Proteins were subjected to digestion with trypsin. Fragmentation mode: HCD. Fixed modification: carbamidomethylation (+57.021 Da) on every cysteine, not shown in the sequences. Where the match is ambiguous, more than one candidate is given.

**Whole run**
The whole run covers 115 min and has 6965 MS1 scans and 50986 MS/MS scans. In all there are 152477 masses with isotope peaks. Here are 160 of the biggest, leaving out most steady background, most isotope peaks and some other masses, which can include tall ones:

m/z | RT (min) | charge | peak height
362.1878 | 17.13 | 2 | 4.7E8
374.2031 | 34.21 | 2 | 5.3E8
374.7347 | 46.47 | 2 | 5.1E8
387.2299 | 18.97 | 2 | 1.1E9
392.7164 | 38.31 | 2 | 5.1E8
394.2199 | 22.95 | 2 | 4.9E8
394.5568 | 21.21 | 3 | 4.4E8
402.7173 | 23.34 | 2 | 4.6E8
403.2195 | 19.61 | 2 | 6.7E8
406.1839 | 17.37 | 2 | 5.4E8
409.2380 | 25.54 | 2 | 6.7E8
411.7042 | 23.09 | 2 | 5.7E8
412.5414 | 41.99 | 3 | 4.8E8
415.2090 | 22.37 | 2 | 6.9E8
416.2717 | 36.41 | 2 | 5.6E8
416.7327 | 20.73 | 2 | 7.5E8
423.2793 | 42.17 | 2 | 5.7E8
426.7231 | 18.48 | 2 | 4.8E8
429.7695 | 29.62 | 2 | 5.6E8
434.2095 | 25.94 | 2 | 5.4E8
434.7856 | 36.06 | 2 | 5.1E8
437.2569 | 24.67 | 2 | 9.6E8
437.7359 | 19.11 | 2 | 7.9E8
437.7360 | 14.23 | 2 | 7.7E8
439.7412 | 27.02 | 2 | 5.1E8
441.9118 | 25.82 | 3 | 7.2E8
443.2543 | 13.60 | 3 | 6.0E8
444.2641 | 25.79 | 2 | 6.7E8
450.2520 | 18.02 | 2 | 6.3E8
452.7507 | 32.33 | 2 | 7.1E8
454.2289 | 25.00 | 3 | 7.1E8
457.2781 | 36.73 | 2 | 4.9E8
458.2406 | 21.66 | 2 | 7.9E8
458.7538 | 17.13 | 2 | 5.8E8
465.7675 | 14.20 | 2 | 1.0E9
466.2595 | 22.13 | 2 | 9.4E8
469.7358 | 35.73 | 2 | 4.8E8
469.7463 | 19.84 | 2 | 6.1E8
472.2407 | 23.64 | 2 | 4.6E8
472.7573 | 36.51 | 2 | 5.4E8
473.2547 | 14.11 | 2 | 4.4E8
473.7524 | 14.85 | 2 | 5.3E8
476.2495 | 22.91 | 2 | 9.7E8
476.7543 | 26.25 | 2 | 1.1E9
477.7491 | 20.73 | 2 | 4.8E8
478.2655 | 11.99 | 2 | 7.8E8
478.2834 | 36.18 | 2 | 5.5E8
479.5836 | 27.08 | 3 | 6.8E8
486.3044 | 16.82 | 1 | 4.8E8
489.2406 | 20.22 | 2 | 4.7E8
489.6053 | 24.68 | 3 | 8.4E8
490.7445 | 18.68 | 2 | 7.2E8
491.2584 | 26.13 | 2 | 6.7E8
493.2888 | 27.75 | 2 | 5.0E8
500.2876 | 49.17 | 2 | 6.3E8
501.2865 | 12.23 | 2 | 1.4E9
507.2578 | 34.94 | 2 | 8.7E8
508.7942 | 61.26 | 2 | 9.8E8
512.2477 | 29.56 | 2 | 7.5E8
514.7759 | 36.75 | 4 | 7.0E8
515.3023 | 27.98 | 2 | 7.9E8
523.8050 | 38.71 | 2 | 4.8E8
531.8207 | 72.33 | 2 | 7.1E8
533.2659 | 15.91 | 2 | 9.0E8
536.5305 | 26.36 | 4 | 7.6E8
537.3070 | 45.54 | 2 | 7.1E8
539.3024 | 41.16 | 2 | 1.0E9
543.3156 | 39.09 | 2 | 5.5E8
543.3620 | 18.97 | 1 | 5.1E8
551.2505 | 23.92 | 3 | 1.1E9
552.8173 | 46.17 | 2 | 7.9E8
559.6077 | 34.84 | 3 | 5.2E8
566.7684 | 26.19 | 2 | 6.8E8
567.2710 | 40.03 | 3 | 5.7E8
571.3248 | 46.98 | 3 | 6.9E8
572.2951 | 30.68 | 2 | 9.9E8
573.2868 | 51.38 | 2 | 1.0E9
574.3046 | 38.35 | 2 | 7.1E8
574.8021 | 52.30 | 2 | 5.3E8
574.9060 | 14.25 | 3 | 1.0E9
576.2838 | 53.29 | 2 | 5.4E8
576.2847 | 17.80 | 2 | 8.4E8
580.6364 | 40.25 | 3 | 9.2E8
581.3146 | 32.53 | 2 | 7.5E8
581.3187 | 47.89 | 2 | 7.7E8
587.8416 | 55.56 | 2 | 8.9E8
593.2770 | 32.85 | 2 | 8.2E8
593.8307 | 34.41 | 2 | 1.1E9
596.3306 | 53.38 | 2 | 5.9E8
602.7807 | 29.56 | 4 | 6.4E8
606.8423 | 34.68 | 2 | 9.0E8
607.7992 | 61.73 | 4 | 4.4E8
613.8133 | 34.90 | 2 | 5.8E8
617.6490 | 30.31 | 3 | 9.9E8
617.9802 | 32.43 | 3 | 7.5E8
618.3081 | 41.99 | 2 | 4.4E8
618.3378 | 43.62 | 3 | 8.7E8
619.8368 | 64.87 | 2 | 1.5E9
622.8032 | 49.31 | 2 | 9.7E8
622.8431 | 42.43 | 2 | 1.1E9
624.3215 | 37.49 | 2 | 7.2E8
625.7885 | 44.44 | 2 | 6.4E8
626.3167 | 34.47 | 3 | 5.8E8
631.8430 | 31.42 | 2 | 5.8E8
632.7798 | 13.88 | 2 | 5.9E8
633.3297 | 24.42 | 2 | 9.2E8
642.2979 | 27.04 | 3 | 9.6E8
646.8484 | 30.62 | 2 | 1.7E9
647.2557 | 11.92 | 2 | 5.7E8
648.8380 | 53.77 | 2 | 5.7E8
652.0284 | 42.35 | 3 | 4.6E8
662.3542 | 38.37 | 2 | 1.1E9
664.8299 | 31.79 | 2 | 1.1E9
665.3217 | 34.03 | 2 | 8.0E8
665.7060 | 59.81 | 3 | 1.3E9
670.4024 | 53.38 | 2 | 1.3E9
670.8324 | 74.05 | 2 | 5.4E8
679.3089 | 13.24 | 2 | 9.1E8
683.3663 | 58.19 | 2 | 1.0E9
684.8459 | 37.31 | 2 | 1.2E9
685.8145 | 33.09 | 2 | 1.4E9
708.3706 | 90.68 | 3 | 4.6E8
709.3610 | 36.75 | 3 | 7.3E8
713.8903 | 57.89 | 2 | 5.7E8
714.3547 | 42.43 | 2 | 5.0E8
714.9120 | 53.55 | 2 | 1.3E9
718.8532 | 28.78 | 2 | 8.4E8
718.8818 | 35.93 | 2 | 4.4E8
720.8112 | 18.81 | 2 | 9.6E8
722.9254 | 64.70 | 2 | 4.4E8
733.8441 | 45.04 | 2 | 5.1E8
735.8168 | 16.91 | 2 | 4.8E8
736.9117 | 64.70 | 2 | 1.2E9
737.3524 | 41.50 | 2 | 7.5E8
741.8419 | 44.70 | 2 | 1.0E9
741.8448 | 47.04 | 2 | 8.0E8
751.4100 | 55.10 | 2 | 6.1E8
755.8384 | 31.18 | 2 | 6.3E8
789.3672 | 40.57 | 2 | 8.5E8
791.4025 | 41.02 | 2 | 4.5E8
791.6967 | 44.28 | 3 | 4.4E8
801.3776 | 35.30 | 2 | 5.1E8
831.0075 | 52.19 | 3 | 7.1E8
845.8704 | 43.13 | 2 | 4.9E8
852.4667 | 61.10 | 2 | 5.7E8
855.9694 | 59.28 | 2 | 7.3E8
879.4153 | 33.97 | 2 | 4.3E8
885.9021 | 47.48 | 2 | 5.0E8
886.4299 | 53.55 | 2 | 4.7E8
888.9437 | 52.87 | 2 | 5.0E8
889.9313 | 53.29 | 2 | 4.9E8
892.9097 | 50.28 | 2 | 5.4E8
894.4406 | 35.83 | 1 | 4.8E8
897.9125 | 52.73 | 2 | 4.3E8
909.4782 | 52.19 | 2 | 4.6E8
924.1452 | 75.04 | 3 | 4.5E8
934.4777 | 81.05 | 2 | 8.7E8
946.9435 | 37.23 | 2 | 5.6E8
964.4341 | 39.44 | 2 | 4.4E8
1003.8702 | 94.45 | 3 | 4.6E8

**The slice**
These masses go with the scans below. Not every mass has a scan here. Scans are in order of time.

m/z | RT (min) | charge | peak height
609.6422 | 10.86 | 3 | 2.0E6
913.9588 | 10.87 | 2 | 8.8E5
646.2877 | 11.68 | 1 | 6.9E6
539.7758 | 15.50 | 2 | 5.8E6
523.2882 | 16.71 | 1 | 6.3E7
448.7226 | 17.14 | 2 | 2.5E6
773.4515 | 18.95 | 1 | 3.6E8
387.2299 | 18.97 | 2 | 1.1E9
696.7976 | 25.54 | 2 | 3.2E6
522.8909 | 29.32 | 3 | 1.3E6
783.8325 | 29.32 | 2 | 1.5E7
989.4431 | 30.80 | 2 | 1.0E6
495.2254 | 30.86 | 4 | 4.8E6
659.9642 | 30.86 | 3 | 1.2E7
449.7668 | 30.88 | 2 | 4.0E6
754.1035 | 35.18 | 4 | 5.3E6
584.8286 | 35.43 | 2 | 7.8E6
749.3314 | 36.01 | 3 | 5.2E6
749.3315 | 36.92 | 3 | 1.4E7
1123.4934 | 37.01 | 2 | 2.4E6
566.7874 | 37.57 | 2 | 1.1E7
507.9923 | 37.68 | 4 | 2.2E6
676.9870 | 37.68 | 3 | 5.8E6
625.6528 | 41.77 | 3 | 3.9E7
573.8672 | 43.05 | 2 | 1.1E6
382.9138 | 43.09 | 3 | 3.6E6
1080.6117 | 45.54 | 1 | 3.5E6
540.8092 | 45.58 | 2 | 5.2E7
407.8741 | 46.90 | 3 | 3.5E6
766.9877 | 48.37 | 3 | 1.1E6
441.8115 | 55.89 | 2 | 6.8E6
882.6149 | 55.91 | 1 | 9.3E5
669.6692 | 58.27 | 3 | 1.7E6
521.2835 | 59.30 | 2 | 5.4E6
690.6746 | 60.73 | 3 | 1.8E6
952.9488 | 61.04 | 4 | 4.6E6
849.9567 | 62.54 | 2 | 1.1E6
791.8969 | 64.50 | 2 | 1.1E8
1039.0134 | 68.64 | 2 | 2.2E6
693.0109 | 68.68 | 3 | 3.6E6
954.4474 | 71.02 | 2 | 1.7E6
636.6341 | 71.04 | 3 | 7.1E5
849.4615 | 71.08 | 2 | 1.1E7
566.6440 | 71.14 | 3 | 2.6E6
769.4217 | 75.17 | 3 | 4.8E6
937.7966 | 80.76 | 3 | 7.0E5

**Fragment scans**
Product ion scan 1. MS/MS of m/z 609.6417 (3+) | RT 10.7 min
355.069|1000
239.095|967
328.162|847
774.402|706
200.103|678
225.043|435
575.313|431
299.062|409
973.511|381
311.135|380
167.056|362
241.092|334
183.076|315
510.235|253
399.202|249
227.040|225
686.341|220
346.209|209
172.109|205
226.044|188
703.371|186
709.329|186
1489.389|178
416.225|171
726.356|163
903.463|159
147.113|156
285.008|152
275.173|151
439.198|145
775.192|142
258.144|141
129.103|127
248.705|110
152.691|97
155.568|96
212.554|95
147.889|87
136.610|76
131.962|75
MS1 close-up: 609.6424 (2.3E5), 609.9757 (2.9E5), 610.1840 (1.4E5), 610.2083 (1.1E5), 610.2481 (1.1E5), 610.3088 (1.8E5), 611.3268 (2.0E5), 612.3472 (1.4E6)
Peak labels: 328.162 (b3) | 774.402 (y7) | 200.103 (b2) | 575.313 (y5) | 973.511 (y9) | 311.135 (b3-NH3) | 183.076 (b2-NH3) | 510.235 (b5-NH3) | 399.202 (b4) | 686.341 (y6-NH3) | 346.209 (y3) | 172.109 (a2) | 703.371 (y6) | 709.329 (b7-NH3) | 726.356 (b7) | 147.113 (y1) | 275.173 (y2) | 258.144 (y2-NH3) | 129.103 (y1-H2O)
Best hit: AQQAQQAQAQAQTQAQK
Confidence: confident
Lower-ranked matches: nothing close

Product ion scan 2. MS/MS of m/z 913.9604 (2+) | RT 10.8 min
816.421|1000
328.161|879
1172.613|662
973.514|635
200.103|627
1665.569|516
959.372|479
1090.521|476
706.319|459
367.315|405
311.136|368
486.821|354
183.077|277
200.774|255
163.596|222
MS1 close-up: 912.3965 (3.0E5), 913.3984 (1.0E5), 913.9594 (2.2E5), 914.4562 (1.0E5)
The same neutral mass as scan 1, in a different charge state and at about the same time. The peaks in common include that scan's b2, b3 and y9.
Peak labels: 328.161 (b3) | 1172.613 (y11) | 973.514 (y9) | 200.103 (b2) | 311.136 (b3-NH3) | 183.077 (b2-NH3)
Best hit: AQQAQQAQAQAQTQAQK
Confidence: fairly confident
Lower-ranked matches: nothing close

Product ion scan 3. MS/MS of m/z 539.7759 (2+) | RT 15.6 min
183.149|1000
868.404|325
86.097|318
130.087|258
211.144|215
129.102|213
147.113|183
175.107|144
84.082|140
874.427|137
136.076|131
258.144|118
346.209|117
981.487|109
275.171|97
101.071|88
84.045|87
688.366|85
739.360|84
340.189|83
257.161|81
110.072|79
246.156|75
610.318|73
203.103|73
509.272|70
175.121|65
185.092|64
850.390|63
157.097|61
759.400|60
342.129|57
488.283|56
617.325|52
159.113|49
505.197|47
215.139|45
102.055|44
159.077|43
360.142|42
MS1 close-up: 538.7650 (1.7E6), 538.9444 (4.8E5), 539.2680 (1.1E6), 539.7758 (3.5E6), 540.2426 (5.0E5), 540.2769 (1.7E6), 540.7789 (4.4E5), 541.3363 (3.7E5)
Peak labels: 183.149 (a2) | 868.404 (y7) | 86.097 (Imm-L/I) | 130.087 (y1-NH3) | 211.144 (b2) | 129.102 (y1-H2O) | 147.113 (y1) | 84.082 (Imm-K-NH3) | 136.076 (Imm-Y) | 258.144 (y2-NH3) | 346.209 (y3) | 981.487 (y8) | 275.171 (y2) | 101.071 (Imm-Q) | 84.045 (Imm-E-H2O) | 739.360 (y6) | 340.189 (b3) | 257.161 (y2-H2O) | 610.318 (y5) | 509.272 (y4) | 850.390 (y7-H2O) | 342.129 (EET-H2O internal) | 102.055 (Imm-E) | 360.142 (EET internal)
Best hit: PIEETYAQK
Confidence: confident
Lower-ranked matches: nothing close

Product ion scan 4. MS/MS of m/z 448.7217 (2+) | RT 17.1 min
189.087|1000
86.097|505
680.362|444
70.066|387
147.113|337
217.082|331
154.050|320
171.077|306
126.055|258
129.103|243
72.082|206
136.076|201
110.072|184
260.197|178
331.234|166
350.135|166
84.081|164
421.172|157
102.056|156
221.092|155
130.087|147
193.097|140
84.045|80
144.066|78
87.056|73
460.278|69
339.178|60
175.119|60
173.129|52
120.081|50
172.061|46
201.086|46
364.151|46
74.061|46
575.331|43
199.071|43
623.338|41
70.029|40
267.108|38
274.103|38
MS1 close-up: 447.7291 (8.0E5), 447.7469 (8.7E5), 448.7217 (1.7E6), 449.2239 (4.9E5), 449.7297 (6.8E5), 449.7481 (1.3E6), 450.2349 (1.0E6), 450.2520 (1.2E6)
Peak labels: 189.087 (a2) | 86.097 (Imm-L/I) | 680.362 (y6) | 147.113 (y1) | 217.082 (b2) | 129.103 (y1-H2O) | 136.076 (Imm-Y) | 260.197 (y2) | 331.234 (y3) | 350.135 (EGY internal) | 84.081 (Imm-K-NH3) | 421.172 (GYEA internal) | 102.056 (Imm-E) | 221.092 (GY internal) | 130.087 (y1-NH3) | 193.097 (GY-CO internal) | 84.045 (Imm-E-H2O) | 460.278 (y4) | 201.086 (EA internal) | 364.151 (YEA internal) | 199.071 (b2-H2O) | 623.338 (y5) | 274.103 (b3)
Best hit: SEGYEALK
Confidence: confident
Lower-ranked matches: nothing close

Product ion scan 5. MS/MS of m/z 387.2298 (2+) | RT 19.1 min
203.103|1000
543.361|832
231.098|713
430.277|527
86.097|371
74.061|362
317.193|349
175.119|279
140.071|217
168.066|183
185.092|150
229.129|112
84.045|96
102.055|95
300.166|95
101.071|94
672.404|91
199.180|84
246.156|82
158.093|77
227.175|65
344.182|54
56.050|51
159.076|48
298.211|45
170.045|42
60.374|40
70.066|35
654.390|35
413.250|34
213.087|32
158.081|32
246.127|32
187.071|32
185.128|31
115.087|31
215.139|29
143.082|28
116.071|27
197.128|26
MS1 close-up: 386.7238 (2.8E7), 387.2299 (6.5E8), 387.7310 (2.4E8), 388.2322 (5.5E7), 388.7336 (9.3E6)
Peak labels: 203.103 (a2) | 543.361 (y5) | 231.098 (b2) | 430.277 (y4) | 86.097 (Imm-L/I) | 74.061 (a1) | 317.193 (y3) | 175.119 (y1) | 229.129 (y2-NH3) | 84.045 (Imm-E-H2O) | 102.055 (Imm-E) | 300.166 (y3-NH3) | 672.404 (y6) | 199.180 (LL-CO internal) | 246.156 (y2) | 158.093 (y1-NH3) | 227.175 (LL internal) | 344.182 (b3) | 298.211 (LLA internal) | 654.390 (y6-H2O) | 413.250 (y4-NH3) | 213.087 (b2-H2O) | 185.128 (LA internal) | 115.087 (AA-CO internal) | 143.082 (AA internal)
Best hit: TELLAAR
Confidence: confident
Lower-ranked matches: nothing close

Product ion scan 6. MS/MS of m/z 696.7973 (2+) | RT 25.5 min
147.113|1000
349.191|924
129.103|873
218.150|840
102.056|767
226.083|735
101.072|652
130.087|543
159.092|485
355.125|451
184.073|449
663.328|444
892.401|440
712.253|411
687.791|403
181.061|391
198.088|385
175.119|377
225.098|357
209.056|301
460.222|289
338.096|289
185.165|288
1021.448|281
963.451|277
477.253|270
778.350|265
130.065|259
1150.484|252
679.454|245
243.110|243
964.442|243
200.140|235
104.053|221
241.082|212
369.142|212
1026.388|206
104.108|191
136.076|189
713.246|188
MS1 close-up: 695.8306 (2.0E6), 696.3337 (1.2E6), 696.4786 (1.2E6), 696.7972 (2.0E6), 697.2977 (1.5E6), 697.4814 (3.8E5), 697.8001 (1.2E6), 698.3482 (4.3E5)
Peak labels: 147.113 (y1) | 349.191 (y3) | 129.103 (y1-H2O) | 218.150 (y2) | 102.056 (Imm-E) | 226.083 (b2-NH3) | 101.072 (a1) | 130.087 (y1-NH3) | 159.092 (Imm-W) | 355.125 (b3-NH3) | 663.328 (y5) | 892.401 (y7) | 712.253 (b6-H2O) | 687.791 (parent-H2O²⁺) | 225.098 (b2-H2O) | 460.222 (y4-NH3) | 1021.448 (y8) | 477.253 (y4) | 778.350 (y6) | 1150.484 (y9) | 243.110 (b2) | 200.140 (y2-H2O) | 104.053 (Imm-M) | 1026.388 (b8-H2O) | 713.246 (b6-NH3)
Best hit: QNEENDWQMAK
Confidence: confident
Lower-ranked matches: nothing close

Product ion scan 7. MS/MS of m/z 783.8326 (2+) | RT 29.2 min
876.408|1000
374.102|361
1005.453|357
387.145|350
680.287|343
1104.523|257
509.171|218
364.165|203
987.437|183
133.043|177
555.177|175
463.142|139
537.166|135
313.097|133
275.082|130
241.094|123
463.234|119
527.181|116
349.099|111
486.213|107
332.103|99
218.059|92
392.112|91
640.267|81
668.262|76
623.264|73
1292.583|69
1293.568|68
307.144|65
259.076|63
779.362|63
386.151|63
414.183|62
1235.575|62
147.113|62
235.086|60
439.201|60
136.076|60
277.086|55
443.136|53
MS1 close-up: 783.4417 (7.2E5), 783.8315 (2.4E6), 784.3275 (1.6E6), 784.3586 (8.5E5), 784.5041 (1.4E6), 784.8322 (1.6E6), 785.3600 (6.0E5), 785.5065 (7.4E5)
Peak labels: 876.408 (y8) | 1005.453 (y9) | 680.287 (y6) | 1104.523 (y10) | 364.165 (y3) | 987.437 (y9-H2O) | 133.043 (Imm-C(cam)) | 463.142 (b5) | 275.082 (b3) | 463.234 (y4) | 349.099 (CGM internal) | 332.103 (b4) | 218.059 (GC internal) | 623.264 (y5) | 1292.583 (y12) | 307.144 (y2) | 779.362 (y7) | 414.183 (PVGC internal) | 147.113 (y1)
Best hit: GGCGMVEPVGCVGCK
Confidence: confident
Lower-ranked matches: nothing close

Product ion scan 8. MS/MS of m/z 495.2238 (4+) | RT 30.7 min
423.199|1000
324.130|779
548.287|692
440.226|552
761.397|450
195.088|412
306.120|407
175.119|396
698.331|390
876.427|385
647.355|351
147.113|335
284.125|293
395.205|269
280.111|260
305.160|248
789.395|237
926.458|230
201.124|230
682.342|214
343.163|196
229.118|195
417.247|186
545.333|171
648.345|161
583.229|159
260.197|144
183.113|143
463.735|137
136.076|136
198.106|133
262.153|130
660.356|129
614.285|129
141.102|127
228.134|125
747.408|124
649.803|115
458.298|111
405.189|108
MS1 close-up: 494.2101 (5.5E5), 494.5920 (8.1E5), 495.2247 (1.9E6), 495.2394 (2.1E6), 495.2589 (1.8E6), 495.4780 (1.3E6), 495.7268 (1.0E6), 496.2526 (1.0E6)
Peak labels: 423.199 (b4) | 324.130 (b3) | 195.088 (b2) | 306.120 (b3-H2O) | 698.331 (y12²⁺) | 147.113 (y1) | 284.125 (PAD internal) | 395.205 (y7²⁺) | 789.395 (y7) | 926.458 (y8) | 201.124 (EV-CO internal) | 229.118 (EV internal) | 545.333 (y5) | 583.229 (b5) | 260.197 (y2) | 463.735 (y8²⁺) | 660.356 (y6) | 614.285 (y10²⁺) | 649.803 (y11²⁺) | 458.298 (y4) | 405.189 (b4-H2O)
Best hit: HGEVCPADWHEDSPTIK
Confidence: confident
Lower-ranked matches: nothing close

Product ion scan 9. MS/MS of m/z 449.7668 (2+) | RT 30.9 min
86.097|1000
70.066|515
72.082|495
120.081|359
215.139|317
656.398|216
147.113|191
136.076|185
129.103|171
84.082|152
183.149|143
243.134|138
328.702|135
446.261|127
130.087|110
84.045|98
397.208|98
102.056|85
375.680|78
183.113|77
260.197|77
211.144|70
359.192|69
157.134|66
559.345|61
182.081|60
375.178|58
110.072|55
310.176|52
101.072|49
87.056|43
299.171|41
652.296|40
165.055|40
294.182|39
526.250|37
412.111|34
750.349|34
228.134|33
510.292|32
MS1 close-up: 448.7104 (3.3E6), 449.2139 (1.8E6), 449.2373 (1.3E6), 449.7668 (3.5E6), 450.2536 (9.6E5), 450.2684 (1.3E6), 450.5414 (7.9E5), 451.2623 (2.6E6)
Peak labels: 86.097 (Imm-L/I) | 70.066 (Imm-P) | 215.139 (a2) | 656.398 (y6) | 147.113 (y1) | 129.103 (y1-H2O) | 84.082 (Imm-K-NH3) | 183.149 (PI-CO internal) | 243.134 (b2) | 328.702 (y6²⁺) | 446.261 (y4) | 130.087 (y1-NH3) | 84.045 (Imm-E-H2O) | 397.208 (EPIG internal) | 102.056 (Imm-E) | 260.197 (y2) | 211.144 (PI internal) | 559.345 (y5) | 510.292 (b5)
Best hit: IEPIGELK
Confidence: confident
Lower-ranked matches: nothing close

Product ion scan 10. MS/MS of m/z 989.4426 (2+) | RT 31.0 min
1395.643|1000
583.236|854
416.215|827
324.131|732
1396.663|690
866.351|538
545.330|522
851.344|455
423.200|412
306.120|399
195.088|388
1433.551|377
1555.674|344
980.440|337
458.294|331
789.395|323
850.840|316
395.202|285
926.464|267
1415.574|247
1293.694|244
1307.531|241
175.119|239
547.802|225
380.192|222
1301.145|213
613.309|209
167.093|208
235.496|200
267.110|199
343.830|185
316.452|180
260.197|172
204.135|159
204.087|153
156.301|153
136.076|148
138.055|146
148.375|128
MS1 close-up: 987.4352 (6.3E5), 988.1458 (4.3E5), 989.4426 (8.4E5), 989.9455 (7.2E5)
The same neutral mass as scan 8, at another charge and at about the same time. Recurring here: scan 8's b3, b4, b5, y2, y4, y5, y7 and y8.
Peak labels: 1395.643 (y12) | 583.236 (b5) | 324.131 (b3) | 866.351 (b8) | 545.330 (y5) | 851.344 (b15-H2O²⁺+i) | 423.200 (b4) | 306.120 (b3-H2O) | 195.088 (b2) | 1433.551 (b12) | 1555.674 (y13) | 980.440 (parent-H2O²⁺) | 458.294 (y4) | 789.395 (y7) | 850.840 (b15-H2O²⁺) | 395.202 (a4) | 926.464 (y8) | 167.093 (a2) | 267.110 (HE internal) | 260.197 (y2)
Best hit: HGEVCPADWHEDSPTIK
Confidence: confident
Lower-ranked matches: nothing close

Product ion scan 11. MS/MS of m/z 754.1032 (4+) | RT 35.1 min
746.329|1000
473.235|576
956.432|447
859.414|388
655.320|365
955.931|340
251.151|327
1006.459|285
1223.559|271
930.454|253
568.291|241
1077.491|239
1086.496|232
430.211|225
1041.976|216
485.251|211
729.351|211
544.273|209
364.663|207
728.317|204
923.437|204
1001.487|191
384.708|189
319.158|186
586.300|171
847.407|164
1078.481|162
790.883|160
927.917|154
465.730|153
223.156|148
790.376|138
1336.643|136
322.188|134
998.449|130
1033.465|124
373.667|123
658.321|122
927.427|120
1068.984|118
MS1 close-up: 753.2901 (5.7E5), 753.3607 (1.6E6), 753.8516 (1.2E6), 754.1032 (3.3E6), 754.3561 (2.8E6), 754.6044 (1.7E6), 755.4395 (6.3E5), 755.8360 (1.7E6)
Peak labels: 746.329 (b6) | 473.235 (y4) | 956.432 (y18²⁺+i) | 859.414 (b7) | 955.931 (y18²⁺) | 251.151 (b2) | 1006.459 (y19²⁺) | 1223.559 (y11) | 930.454 (b8) | 568.291 (b5-H2O) | 1077.491 (y21²⁺) | 1086.496 (y10) | 430.211 (b7²⁺) | 1041.976 (y20²⁺) | 485.251 (b4) | 729.351 (y7) | 544.273 (y5) | 364.663 (b6-H2O²⁺) | 728.317 (b6-H2O) | 923.437 (y9) | 1001.487 (b9) | 586.300 (b5) | 847.407 (y16²⁺) | 465.730 (b8²⁺) | 223.156 (a2) | 1336.643 (y12) | 322.188 (b3) | 1033.465 (y20-NH3²⁺) | 373.667 (b6²⁺) | 658.321 (y6) | 927.427 (y17²⁺) | 1068.984 (y21-NH3²⁺)
Best hit: HLAYTCIAATGCNGSVLHYGHANAPNDK via the M+1 peak
Confidence: confident
Lower-ranked matches: nothing close

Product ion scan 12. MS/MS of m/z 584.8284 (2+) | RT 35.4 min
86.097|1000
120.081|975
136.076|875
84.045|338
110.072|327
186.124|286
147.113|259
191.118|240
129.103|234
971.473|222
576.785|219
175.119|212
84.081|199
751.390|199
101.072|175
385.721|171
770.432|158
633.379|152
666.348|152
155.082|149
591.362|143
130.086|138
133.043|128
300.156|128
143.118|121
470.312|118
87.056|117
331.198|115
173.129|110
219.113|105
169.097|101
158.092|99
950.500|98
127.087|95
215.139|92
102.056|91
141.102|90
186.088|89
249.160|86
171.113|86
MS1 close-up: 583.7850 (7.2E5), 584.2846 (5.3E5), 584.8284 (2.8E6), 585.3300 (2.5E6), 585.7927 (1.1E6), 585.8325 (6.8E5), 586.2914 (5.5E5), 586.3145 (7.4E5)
Peak labels: 86.097 (Imm-L/I) | 136.076 (Imm-Y) | 84.045 (Imm-E-H2O) | 110.072 (Imm-H) | 175.119 (y1) | 385.721 (y6²⁺) | 770.432 (y6) | 633.379 (y5) | 300.156 (b3) | 470.312 (y4) | 158.092 (y1-NH3) | 215.139 (a2) | 102.056 (Imm-E)
Best hit: IEGVHYVVPR
Confidence: leaning
Lower-ranked matches: nothing close

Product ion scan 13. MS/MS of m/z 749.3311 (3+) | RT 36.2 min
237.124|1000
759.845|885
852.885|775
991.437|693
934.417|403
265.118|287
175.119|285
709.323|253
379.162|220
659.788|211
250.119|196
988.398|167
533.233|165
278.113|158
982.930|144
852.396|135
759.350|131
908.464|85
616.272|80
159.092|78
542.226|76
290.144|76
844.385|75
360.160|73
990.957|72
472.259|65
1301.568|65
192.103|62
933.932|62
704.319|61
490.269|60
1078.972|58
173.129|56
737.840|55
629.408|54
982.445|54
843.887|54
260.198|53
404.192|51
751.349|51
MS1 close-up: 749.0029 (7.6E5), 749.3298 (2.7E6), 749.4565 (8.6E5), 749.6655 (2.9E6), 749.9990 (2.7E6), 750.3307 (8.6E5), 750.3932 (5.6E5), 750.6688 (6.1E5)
Peak labels: 237.124 (a2) | 759.845 (y13²⁺) | 852.885 (y14²⁺) | 991.437 (y16²⁺) | 934.417 (y15²⁺) | 265.118 (b2) | 175.119 (y1) | 709.323 (y12²⁺) | 379.162 (b3) | 659.788 (y11²⁺) | 250.119 (YN-CO internal) | 988.398 (y8) | 533.233 (y4) | 278.113 (YN internal) | 982.930 (y16-NH3²⁺) | 616.272 (y10²⁺) | 159.092 (Imm-W) | 542.226 (b4) | 290.144 (y2) | 844.385 (y14-H2O²⁺+i) | 843.887 (y14-H2O²⁺) | 404.192 (y3)
Best hit: TYNYWTVSSRPENN(+0.98)ENDR
Confidence: leaning
Lower-ranked matches: TYNYWTVSSRPEN(+0.98)NENDR, doubtful
Positional isomers that this scan does not fully resolve.

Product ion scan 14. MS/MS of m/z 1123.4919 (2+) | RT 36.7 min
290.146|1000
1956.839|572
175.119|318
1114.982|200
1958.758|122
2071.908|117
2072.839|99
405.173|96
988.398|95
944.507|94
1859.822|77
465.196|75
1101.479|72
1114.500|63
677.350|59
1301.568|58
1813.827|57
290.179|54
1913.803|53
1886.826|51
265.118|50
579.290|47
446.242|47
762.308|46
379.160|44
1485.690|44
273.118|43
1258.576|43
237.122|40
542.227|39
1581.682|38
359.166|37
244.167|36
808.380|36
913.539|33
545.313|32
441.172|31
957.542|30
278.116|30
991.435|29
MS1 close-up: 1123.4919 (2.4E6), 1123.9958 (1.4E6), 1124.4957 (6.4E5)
Peak labels: 290.146 (y2) | 1956.839 (b16) | 175.119 (y1) | 1114.982 (parent-NH3²⁺) | 405.173 (y3) | 988.398 (y8) | 1114.500 (parent-H2O²⁺) | 265.118 (b2) | 762.308 (y6) | 379.160 (b3) | 273.118 (y2-NH3) | 1258.576 (b10) | 237.122 (a2) | 542.227 (b4) | 1581.682 (b13-NH3) | 278.116 (YN internal) | 991.435 (y16²⁺)
Best hit: TYNYWTVSSRPENNEN(+0.98)DR
Confidence: fairly confident
Lower-ranked matches: nothing close

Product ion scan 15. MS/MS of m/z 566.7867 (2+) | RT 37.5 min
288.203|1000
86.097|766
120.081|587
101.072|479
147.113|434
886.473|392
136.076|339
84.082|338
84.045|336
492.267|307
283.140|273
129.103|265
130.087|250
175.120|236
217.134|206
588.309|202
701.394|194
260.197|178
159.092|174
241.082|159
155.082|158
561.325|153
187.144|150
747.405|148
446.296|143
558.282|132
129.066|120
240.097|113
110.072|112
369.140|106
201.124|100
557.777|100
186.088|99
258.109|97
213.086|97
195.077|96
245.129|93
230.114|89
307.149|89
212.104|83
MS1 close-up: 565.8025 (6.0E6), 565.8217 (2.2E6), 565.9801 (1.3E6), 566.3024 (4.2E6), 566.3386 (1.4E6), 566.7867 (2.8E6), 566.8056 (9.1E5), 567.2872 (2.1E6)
Peak labels: 86.097 (Imm-L/I) | 101.072 (a1) | 147.113 (y1) | 84.082 (Imm-K-NH3) | 84.045 (Imm-E-H2O) | 129.103 (y1-H2O) | 130.087 (y1-NH3) | 260.197 (y2) | 159.092 (Imm-W) | 241.082 (b2-NH3) | 561.325 (y5) | 747.405 (y6) | 446.296 (y4) | 558.282 (parent-H2O²⁺+i) | 240.097 (b2-H2O) | 369.140 (b3-NH3) | 557.777 (parent-H2O²⁺) | 258.109 (b2) | 230.114 (a2)
Best hit: QEQWDSVIK
Confidence: confident
Lower-ranked matches: nothing close

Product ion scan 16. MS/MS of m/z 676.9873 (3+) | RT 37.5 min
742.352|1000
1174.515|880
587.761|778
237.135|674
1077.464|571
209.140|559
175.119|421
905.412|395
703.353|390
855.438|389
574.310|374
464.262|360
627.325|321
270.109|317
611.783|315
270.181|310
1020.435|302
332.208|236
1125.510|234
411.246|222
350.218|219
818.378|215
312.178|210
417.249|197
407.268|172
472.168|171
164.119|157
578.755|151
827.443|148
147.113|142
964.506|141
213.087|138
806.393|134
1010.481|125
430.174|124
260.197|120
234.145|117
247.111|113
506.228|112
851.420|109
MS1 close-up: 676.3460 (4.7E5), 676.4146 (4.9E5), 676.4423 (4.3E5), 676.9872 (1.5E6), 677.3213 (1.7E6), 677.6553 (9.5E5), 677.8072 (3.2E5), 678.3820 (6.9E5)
Peak labels: 742.352 (b6) | 1174.515 (y10) | 587.761 (y10²⁺) | 237.135 (b2) | 1077.464 (y9) | 209.140 (a2) | 175.119 (y1) | 905.412 (y7) | 703.353 (y5) | 855.438 (b7) | 574.310 (y4) | 464.262 (b4) | 627.325 (b5) | 270.109 (PGD internal) | 1020.435 (y8) | 332.208 (b3-H2O) | 411.246 (y3) | 350.218 (b3) | 818.378 (y6) | 312.178 (y2) | 472.168 (PGDSD internal) | 578.755 (y10-H2O²⁺) | 827.443 (a7) | 506.228 (INYD internal)
Best hit: HVINYDLPGDSDEYVHR
Confidence: confident
Lower-ranked matches: nothing close

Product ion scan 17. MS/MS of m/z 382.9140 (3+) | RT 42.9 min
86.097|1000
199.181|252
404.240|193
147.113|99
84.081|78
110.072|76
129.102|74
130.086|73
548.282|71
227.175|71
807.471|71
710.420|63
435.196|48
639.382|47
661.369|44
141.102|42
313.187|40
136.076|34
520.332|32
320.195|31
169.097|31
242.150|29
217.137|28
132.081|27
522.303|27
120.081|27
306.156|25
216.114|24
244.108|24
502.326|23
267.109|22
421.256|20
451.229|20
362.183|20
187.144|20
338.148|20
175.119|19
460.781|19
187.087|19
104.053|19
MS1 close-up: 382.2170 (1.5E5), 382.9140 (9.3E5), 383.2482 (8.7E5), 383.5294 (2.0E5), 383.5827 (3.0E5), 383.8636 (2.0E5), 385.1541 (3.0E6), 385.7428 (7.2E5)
Peak labels: 86.097 (Imm-L/I) | 199.181 (a2) | 404.240 (y7²⁺) | 147.113 (y1) | 84.081 (Imm-K-NH3) | 110.072 (Imm-H) | 129.102 (y1-H2O) | 130.086 (y1-NH3) | 548.282 (PAHEL internal) | 227.175 (b2) | 807.471 (y7) | 710.420 (y6) | 435.196 (PAHE internal) | 639.382 (y5) | 661.369 (PAHELL internal) | 141.102 (PA-CO internal) | 320.195 (y5²⁺) | 169.097 (PA internal) | 306.156 (PAH internal) | 502.326 (y4) | 267.109 (HE internal) | 451.229 (AHEL internal) | 187.144 (y3²⁺) | 338.148 (AHE internal) | 460.781 (y8²⁺)
Best hit: LLLPAHELLK
Confidence: confident
Lower-ranked matches: nothing close

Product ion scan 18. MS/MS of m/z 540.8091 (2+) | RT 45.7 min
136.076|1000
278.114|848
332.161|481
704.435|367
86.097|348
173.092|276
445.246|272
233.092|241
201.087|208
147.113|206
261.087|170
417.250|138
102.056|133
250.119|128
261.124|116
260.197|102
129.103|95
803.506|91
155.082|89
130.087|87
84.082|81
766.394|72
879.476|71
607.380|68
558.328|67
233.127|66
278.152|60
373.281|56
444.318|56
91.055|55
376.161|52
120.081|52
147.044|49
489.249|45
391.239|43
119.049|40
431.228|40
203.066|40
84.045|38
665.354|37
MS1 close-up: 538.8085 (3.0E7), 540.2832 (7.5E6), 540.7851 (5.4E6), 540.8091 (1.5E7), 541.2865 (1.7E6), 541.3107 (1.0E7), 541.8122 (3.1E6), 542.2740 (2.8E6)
Peak labels: 136.076 (Imm-Y) | 278.114 (b2) | 332.161 (PYA internal) | 704.435 (y6) | 86.097 (Imm-L/I) | 445.246 (PYAI internal) | 147.113 (y1) | 261.087 (b2-NH3) | 250.119 (a2) | 261.124 (PY internal) | 260.197 (y2) | 129.103 (y1-H2O) | 803.506 (y7) | 130.087 (y1-NH3) | 84.082 (Imm-K-NH3) | 607.380 (y5) | 558.328 (PYAII internal) | 233.127 (PY-CO internal) | 373.281 (y3) | 444.318 (y4) | 431.228 (VPYA internal)
Best hit: YNVPYAIIK
Confidence: confident
Lower-ranked matches: nothing close

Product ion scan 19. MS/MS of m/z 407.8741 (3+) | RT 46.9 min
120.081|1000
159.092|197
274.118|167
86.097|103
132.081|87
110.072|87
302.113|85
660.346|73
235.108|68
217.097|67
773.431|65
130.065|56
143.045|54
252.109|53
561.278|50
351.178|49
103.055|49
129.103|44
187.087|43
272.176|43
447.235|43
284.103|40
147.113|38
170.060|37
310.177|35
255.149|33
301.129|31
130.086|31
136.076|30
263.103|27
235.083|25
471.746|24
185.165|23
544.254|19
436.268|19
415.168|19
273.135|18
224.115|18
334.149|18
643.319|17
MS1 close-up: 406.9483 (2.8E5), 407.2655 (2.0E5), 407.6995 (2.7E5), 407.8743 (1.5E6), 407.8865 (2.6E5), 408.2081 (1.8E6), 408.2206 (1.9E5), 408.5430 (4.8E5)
Peak labels: 120.081 (Imm-F) | 159.092 (Imm-W) | 274.118 (DW-CO internal) | 86.097 (Imm-L/I) | 110.072 (Imm-H) | 302.113 (DW internal) | 660.346 (y5) | 235.108 (a2) | 773.431 (y6) | 252.109 (NH internal) | 561.278 (y4) | 351.178 (VNH internal) | 129.103 (y1-H2O) | 447.235 (y3) | 147.113 (y1) | 310.177 (y2) | 301.129 (HY internal) | 130.086 (y1-NH3) | 136.076 (Imm-Y) | 263.103 (b2) | 471.746 (y7-NH3²⁺) | 544.254 (b4-H2O) | 273.135 (HY-CO internal) | 224.115 (NH-CO internal) | 643.319 (b5-H2O)
Best hit: FDWLVNHYK
Confidence: confident
Lower-ranked matches: nothing close

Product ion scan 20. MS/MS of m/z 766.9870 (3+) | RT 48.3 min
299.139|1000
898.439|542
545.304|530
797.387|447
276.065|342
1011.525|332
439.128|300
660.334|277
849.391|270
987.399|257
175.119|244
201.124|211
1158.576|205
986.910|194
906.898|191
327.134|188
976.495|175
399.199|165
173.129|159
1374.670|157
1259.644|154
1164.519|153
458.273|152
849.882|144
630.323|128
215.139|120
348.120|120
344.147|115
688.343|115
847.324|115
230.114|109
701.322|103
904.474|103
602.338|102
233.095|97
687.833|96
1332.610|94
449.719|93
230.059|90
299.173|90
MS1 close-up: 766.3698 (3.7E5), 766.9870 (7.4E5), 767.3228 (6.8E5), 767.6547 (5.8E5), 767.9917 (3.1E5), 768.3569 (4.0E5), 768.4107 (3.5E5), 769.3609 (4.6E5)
Peak labels: 299.139 (a2) | 898.439 (y8) | 545.304 (y5) | 797.387 (y7) | 276.065 (CD internal) | 1011.525 (y9) | 439.128 (YCD internal) | 660.334 (y6) | 849.391 (y14²⁺) | 175.119 (y1) | 1158.576 (y10) | 986.910 (y16²⁺) | 906.898 (y15²⁺) | 327.134 (b2) | 399.199 (y7²⁺) | 1374.670 (y12) | 1259.644 (y11) | 458.273 (y4) | 630.323 (y11²⁺) | 215.139 (LT internal) | 687.833 (y12²⁺) | 449.719 (y8²⁺)
Best hit: YYCDYCDTFLTHDSPSVR
Confidence: confident
Lower-ranked matches: nothing close

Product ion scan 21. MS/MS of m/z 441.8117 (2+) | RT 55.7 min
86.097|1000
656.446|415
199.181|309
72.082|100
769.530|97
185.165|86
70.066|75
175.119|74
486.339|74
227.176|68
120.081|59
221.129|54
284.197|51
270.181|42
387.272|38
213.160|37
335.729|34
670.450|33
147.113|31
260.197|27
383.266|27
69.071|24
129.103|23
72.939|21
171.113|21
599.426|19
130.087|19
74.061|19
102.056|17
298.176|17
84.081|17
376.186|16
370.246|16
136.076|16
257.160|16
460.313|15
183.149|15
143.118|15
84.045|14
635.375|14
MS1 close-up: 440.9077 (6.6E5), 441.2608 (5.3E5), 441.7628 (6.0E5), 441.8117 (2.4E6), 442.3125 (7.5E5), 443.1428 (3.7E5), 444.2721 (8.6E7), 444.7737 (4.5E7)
Peak labels: 86.097 (Imm-L/I) | 656.446 (y6) | 199.181 (a2) | 72.082 (Imm-V) | 769.530 (y7) | 185.165 (LV-CO internal) | 175.119 (y1) | 486.339 (y4) | 227.176 (b2) | 284.197 (b3) | 270.181 (GLV internal) | 387.272 (y3) | 213.160 (LV internal) | 383.266 (LGLV internal) | 171.113 (LG internal) | 599.426 (y5) | 370.246 (y3-NH3) | 257.160 (y2-NH3) | 143.118 (LG-CO internal)
Best hit: ILGLVLVR
Confidence: confident
Lower-ranked matches: nothing close

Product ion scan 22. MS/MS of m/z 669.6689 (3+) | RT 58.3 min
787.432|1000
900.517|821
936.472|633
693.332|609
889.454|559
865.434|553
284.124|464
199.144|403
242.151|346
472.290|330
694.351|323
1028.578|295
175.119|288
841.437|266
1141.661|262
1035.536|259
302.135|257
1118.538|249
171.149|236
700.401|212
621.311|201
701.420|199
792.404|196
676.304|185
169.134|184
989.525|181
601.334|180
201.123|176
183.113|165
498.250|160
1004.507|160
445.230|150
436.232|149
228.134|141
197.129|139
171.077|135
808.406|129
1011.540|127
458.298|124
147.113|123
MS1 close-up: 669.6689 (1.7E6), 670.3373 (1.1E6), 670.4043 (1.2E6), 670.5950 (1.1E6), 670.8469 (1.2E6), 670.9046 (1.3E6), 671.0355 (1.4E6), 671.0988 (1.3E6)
Peak labels: 693.332 (y5) | 889.454 (y7) | 175.119 (y1) | 841.437 (b8) | 1118.538 (b10) | 792.404 (y6) | 676.304 (y5-NH3) | 498.250 (b5) | 1004.507 (b9) | 445.230 (y7²⁺) | 436.232 (y3)
Best hit: VGFHGPVFYNPVQEFNR
Confidence: confident
Lower-ranked matches: nothing close

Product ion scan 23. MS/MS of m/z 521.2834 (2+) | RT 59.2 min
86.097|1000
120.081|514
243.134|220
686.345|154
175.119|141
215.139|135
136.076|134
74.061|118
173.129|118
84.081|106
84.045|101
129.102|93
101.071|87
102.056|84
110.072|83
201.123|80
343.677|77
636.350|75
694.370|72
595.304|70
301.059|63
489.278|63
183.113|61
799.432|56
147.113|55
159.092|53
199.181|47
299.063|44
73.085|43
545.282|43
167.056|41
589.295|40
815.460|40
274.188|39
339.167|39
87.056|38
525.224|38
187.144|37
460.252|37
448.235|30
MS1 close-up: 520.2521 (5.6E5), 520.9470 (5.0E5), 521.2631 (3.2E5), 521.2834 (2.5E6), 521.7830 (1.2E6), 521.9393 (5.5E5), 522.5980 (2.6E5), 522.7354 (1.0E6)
Peak labels: 86.097 (Imm-L/I) | 243.134 (b2) | 686.345 (y6) | 175.119 (y1) | 215.139 (a2) | 84.045 (Imm-E-H2O) | 102.056 (Imm-E) | 343.677 (y6²⁺) | 799.432 (y7) | 589.295 (y5) | 274.188 (y2) | 460.252 (y4)
Best hit: IELPEGEVR
Confidence: confident
Lower-ranked matches: nothing close

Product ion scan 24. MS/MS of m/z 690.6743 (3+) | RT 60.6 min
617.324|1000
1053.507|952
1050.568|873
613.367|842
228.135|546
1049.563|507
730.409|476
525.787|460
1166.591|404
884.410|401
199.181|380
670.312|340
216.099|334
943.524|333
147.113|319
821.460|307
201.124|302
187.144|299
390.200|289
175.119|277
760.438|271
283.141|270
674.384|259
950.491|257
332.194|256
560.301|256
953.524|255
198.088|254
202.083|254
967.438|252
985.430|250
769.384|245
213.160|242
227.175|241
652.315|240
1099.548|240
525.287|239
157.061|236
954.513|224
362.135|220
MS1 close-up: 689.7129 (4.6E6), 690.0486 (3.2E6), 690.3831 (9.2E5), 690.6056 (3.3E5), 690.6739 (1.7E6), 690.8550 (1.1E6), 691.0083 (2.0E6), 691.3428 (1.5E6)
Peak labels: 613.367 (y6) | 147.113 (y1) | 201.124 (y2-NH3) | 760.438 (y7) | 332.194 (y3) | 202.083 (b2)
Best hit: NSDDINSHWQIFPALNAK
Confidence: fairly confident
Lower-ranked matches: nothing close

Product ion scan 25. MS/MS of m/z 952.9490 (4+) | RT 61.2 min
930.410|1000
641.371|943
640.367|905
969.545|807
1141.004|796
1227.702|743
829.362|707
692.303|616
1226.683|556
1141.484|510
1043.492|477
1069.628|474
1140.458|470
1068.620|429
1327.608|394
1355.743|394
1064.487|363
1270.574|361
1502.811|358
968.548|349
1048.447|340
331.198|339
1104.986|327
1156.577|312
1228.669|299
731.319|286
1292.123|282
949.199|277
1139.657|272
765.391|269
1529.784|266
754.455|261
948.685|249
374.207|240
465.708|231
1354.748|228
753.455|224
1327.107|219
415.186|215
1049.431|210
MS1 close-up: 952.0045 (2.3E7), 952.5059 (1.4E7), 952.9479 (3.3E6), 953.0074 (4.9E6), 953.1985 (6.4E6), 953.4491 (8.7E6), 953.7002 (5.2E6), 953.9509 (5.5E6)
Peak labels: 930.410 (y8) | 829.362 (y7) | 692.303 (y6) | 1043.492 (y9) | 1327.608 (b24²⁺+i) | 1064.487 (b10) | 1270.574 (b23²⁺) | 1048.447 (b19²⁺) | 331.198 (y3) | 1104.986 (b20²⁺) | 1156.577 (y10) | 731.319 (b7) | 765.391 (y13²⁺) | 1529.784 (y13) | 948.685 (parent-NH3⁴⁺) | 374.207 (PYL internal) | 465.708 (y8²⁺) | 1327.107 (b24²⁺) | 415.186 (y7²⁺)
Best hit: KTDAEGEFSVYGEEDETHAIAPYLLITHSCNPSK
Confidence: fairly confident
Lower-ranked matches: nothing close

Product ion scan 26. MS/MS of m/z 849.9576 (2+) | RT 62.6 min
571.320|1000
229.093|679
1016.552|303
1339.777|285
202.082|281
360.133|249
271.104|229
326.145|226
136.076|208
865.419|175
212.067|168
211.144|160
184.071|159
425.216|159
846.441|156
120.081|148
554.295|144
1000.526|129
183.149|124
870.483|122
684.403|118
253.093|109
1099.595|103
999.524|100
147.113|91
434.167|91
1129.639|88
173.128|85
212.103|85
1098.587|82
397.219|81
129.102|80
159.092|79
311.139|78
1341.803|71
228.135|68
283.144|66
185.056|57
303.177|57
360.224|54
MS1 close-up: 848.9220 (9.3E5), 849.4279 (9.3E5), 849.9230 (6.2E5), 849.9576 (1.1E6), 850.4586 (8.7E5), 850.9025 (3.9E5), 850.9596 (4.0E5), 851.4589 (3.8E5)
Peak labels: 229.093 (b2) | 1016.552 (y9) | 1339.777 (y12) | 360.133 (b3) | 212.067 (b2-NH3) | 846.441 (y7) | 999.524 (y9-NH3) | 147.113 (y1) | 1129.639 (y10) | 129.102 (y1-H2O) | 159.092 (Imm-W) | 228.135 (GIG internal)
Best hit: NNMPLIGIGTWQVQK
Confidence: fairly confident
Lower-ranked matches: nothing close
Likely co-fragmented peptide: NSSYFVEWIPNNVK, 2+, precursor 848.92. Ions: 202.082 (b2) | 360.224 (y3) | 571.320 (y5) | 684.403 (y6) | 870.483 (y7) | 1098.587 (y9)

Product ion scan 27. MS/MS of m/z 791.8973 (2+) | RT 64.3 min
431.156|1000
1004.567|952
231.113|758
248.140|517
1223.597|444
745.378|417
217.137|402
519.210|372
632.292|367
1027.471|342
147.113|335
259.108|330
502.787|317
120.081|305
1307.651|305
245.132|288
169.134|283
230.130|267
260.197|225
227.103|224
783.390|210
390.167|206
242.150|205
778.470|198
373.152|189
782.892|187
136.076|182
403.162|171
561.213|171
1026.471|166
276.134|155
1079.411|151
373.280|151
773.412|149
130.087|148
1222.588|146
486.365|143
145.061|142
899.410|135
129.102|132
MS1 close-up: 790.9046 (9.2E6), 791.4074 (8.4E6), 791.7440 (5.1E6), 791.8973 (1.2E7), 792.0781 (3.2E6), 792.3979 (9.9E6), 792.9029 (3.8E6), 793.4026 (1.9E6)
Peak labels: none
Best hit: unidentified

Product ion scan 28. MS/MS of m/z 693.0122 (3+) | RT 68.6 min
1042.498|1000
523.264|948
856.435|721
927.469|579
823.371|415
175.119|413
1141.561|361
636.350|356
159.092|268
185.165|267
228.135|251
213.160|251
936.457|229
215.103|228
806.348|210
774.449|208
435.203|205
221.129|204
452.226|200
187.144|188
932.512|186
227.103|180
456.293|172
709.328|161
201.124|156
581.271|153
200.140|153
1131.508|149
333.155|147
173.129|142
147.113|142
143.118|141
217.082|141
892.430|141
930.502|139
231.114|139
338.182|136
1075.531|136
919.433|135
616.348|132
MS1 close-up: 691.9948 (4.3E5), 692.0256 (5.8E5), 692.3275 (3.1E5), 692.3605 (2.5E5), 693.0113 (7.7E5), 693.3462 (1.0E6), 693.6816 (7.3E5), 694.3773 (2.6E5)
Peak labels: 1042.498 (y9) | 523.264 (y4) | 856.435 (y7) | 927.469 (y8) | 823.371 (b7) | 175.119 (y1) | 1141.561 (y10) | 636.350 (y5) | 185.165 (IV-CO internal) | 228.135 (NI internal) | 213.160 (IV internal) | 936.457 (b8) | 215.103 (VD internal) | 806.348 (b7-NH3) | 435.203 (y3-NH3) | 221.129 (a2) | 452.226 (y3) | 709.328 (b6) | 581.271 (b5) | 200.140 (NI-CO internal) | 333.155 (QGF internal) | 231.114 (b2-H2O) | 338.182 (y2) | 919.433 (b8-NH3)
Best hit: FTQGFQNIVDAYGIANYR
Confidence: confident
Lower-ranked matches: nothing close

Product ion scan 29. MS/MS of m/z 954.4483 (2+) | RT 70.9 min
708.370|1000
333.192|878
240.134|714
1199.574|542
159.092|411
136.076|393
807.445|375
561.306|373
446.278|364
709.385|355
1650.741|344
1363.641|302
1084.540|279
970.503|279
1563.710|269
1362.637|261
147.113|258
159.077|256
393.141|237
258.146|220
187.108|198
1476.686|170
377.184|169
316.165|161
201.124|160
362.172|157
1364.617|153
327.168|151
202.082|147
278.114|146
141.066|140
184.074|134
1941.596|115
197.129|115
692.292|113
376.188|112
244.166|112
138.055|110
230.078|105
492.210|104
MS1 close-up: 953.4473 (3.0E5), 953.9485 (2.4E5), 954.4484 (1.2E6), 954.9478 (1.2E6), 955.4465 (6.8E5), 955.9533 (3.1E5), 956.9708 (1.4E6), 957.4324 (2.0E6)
Peak labels: 708.370 (y5) | 333.192 (y2) | 240.134 (b3-H2O) | 1199.574 (y9) | 159.092 (Imm-W) | 136.076 (Imm-Y) | 807.445 (y6) | 561.306 (y4) | 446.278 (y3) | 1650.741 (y13) | 1363.641 (y10+i) | 1084.540 (y8) | 970.503 (y7) | 1563.710 (y12) | 1362.637 (y10) | 147.113 (y1) | 159.077 (b2) | 393.141 (NYD internal) | 258.146 (b3) | 187.108 (VS internal) | 1476.686 (y11) | 377.184 (NYV internal) | 316.165 (y2-NH3) | 201.124 (TV internal) | 362.172 (VFD internal) | 327.168 (b4-H2O) | 202.082 (SN internal) | 278.114 (NY internal) | 141.066 (b2-H2O) | 692.292 (b7-NH3) | 376.188 (FDI internal) | 230.078 (DN internal) | 492.210 (DNYV internal)
Best hit: GTVSSNYDNYVFDIWK
Confidence: confident
Lower-ranked matches: nothing close

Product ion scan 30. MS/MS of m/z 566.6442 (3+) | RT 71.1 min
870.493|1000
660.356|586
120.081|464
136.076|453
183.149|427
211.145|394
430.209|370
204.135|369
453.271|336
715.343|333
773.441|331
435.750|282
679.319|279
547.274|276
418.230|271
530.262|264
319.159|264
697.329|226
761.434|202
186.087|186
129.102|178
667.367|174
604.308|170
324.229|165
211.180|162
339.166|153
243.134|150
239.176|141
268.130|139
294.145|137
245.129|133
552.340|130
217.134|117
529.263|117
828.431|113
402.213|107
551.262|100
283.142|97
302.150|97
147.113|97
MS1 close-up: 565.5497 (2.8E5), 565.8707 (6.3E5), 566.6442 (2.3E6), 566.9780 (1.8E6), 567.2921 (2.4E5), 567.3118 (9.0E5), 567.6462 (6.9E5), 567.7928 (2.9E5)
Peak labels: 870.493 (y8) | 660.356 (y6) | 120.081 (Imm-F) | 183.149 (LP-CO internal) | 211.145 (LP internal) | 430.209 (PFGQ internal) | 204.135 (y2) | 453.271 (PLLE internal) | 715.343 (b7) | 773.441 (y7) | 435.750 (y8²⁺) | 547.274 (y5) | 418.230 (y4) | 530.262 (b5) | 319.159 (y3) | 697.329 (b7-H2O) | 186.087 (GQ internal) | 129.102 (y1-H2O) | 667.367 (PLLEVD internal) | 324.229 (LPL internal) | 243.134 (LE internal) | 268.130 (b3-H2O) | 245.129 (PF internal) | 552.340 (PLLEV internal) | 217.134 (PF-CO internal) | 529.263 (y5-H2O) | 828.431 (b8) | 302.150 (PFG internal) | 147.113 (y1)
Best hit: PSTPFGQLPLLEVDGK
Confidence: confident
Lower-ranked matches: nothing close

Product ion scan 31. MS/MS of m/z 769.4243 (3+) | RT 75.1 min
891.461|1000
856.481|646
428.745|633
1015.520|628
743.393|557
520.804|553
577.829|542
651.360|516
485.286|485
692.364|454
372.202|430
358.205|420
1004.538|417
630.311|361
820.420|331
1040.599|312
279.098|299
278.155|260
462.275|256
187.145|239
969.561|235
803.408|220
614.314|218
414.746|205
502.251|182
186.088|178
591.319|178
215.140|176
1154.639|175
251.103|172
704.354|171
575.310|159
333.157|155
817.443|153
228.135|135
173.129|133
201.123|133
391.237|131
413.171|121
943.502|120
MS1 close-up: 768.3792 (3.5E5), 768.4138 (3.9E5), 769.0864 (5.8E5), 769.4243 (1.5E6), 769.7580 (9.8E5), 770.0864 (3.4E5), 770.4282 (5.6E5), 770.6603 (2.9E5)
Peak labels: 891.461 (y8) | 856.481 (b8) | 428.745 (b8²⁺) | 743.393 (b7) | 520.804 (b10²⁺) | 577.829 (b11²⁺) | 651.360 (b12²⁺) | 485.286 (b9²⁺) | 692.364 (y6) | 372.202 (b7²⁺) | 1004.538 (y9) | 630.311 (b6) | 820.420 (y7) | 1040.599 (b10) | 278.155 (y2) | 462.275 (y4) | 969.561 (b9) | 502.251 (b5) | 186.088 (AN internal) | 591.319 (y5) | 1154.639 (b11) | 333.157 (ANF internal) | 228.135 (b3) | 391.237 (y3)
Best hit: GGLHHQILLANFLAQTEALMK via the M+1 peak
Confidence: confident
Lower-ranked matches: nothing close

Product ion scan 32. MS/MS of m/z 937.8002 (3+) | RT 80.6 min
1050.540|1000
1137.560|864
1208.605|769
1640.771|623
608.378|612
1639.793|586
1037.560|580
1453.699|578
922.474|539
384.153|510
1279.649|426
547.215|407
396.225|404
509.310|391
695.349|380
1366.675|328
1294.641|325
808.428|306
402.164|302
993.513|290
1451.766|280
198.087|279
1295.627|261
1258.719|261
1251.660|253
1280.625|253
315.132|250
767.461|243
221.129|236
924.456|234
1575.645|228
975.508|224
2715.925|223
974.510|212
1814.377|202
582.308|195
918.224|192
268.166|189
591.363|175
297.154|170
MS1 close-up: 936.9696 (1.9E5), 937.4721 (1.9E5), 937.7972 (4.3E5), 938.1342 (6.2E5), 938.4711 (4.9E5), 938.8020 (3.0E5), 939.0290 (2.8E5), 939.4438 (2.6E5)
Peak labels: 1050.540 (y10) | 1137.560 (y11) | 1208.605 (y12) | 608.378 (PGLQLV internal) | 1639.793 (y16) | 1453.699 (y15) | 922.474 (y8) | 384.153 (b4-H2O) | 1279.649 (y13) | 547.215 (b5-H2O) | 396.225 (PGLQ internal) | 509.310 (PGLQL internal) | 695.349 (y6) | 1366.675 (y14) | 808.428 (y7) | 402.164 (b4) | 993.513 (y9) | 315.132 (b3) | 975.508 (y9-H2O) | 268.166 (PGL internal)
Best hit: DAQSYPGLQLVWSSAASGANLNSFATR
Confidence: confident
Lower-ranked matches: nothing close

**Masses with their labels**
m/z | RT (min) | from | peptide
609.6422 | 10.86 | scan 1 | AQQAQQAQAQAQTQAQK
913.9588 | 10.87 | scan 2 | AQQAQQAQAQAQTQAQK
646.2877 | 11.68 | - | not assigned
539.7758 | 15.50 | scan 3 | PIEETYAQK
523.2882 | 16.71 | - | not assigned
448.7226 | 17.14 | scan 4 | SEGYEALK
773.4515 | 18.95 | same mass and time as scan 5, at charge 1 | TELLAAR
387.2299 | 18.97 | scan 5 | TELLAAR
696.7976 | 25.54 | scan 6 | QNEENDWQMAK
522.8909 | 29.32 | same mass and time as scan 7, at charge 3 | GGCGMVEPVGCVGCK
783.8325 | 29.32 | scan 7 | GGCGMVEPVGCVGCK
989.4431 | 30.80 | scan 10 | HGEVCPADWHEDSPTIK
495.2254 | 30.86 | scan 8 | HGEVCPADWHEDSPTIK
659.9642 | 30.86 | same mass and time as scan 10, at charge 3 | HGEVCPADWHEDSPTIK
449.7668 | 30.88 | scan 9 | IEPIGELK
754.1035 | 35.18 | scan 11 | HLAYTCIAATGCNGSVLHYGHANAPNDK via the M+1 peak
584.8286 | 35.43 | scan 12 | IEGVHYVVPR (uncertain)
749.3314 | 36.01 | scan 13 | TYNYWTVSSRPENN(+0.98)ENDR (site uncertain)
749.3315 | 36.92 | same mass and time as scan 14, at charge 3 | TYNYWTVSSRPENNEN(+0.98)DR
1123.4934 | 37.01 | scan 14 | TYNYWTVSSRPENNEN(+0.98)DR
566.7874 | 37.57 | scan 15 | QEQWDSVIK
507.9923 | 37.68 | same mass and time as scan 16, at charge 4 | HVINYDLPGDSDEYVHR
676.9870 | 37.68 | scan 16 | HVINYDLPGDSDEYVHR
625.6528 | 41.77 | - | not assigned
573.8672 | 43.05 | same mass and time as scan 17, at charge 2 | LLLPAHELLK
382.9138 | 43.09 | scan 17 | LLLPAHELLK
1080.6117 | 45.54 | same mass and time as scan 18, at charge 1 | YNVPYAIIK
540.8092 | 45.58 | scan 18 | YNVPYAIIK
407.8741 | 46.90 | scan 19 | FDWLVNHYK
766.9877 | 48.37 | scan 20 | YYCDYCDTFLTHDSPSVR
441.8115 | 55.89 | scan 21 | ILGLVLVR
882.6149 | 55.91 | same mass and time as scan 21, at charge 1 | ILGLVLVR
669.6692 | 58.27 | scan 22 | VGFHGPVFYNPVQEFNR
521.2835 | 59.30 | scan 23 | IELPEGEVR
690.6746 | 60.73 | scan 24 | NSDDINSHWQIFPALNAK
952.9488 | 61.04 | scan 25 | KTDAEGEFSVYGEEDETHAIAPYLLITHSCNPSK
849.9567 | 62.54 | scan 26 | NNMPLIGIGTWQVQK
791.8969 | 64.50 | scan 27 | not assigned
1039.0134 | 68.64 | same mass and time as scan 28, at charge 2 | FTQGFQNIVDAYGIANYR
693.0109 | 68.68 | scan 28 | FTQGFQNIVDAYGIANYR
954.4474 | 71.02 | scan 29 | GTVSSNYDNYVFDIWK
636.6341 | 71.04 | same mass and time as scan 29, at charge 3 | GTVSSNYDNYVFDIWK
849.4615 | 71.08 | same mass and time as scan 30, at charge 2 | PSTPFGQLPLLEVDGK
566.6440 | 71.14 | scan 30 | PSTPFGQLPLLEVDGK
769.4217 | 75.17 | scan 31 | GGLHHQILLANFLAQTEALMK via the M+1 peak
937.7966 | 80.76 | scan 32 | DAQSYPGLQLVWSSAASGANLNSFATR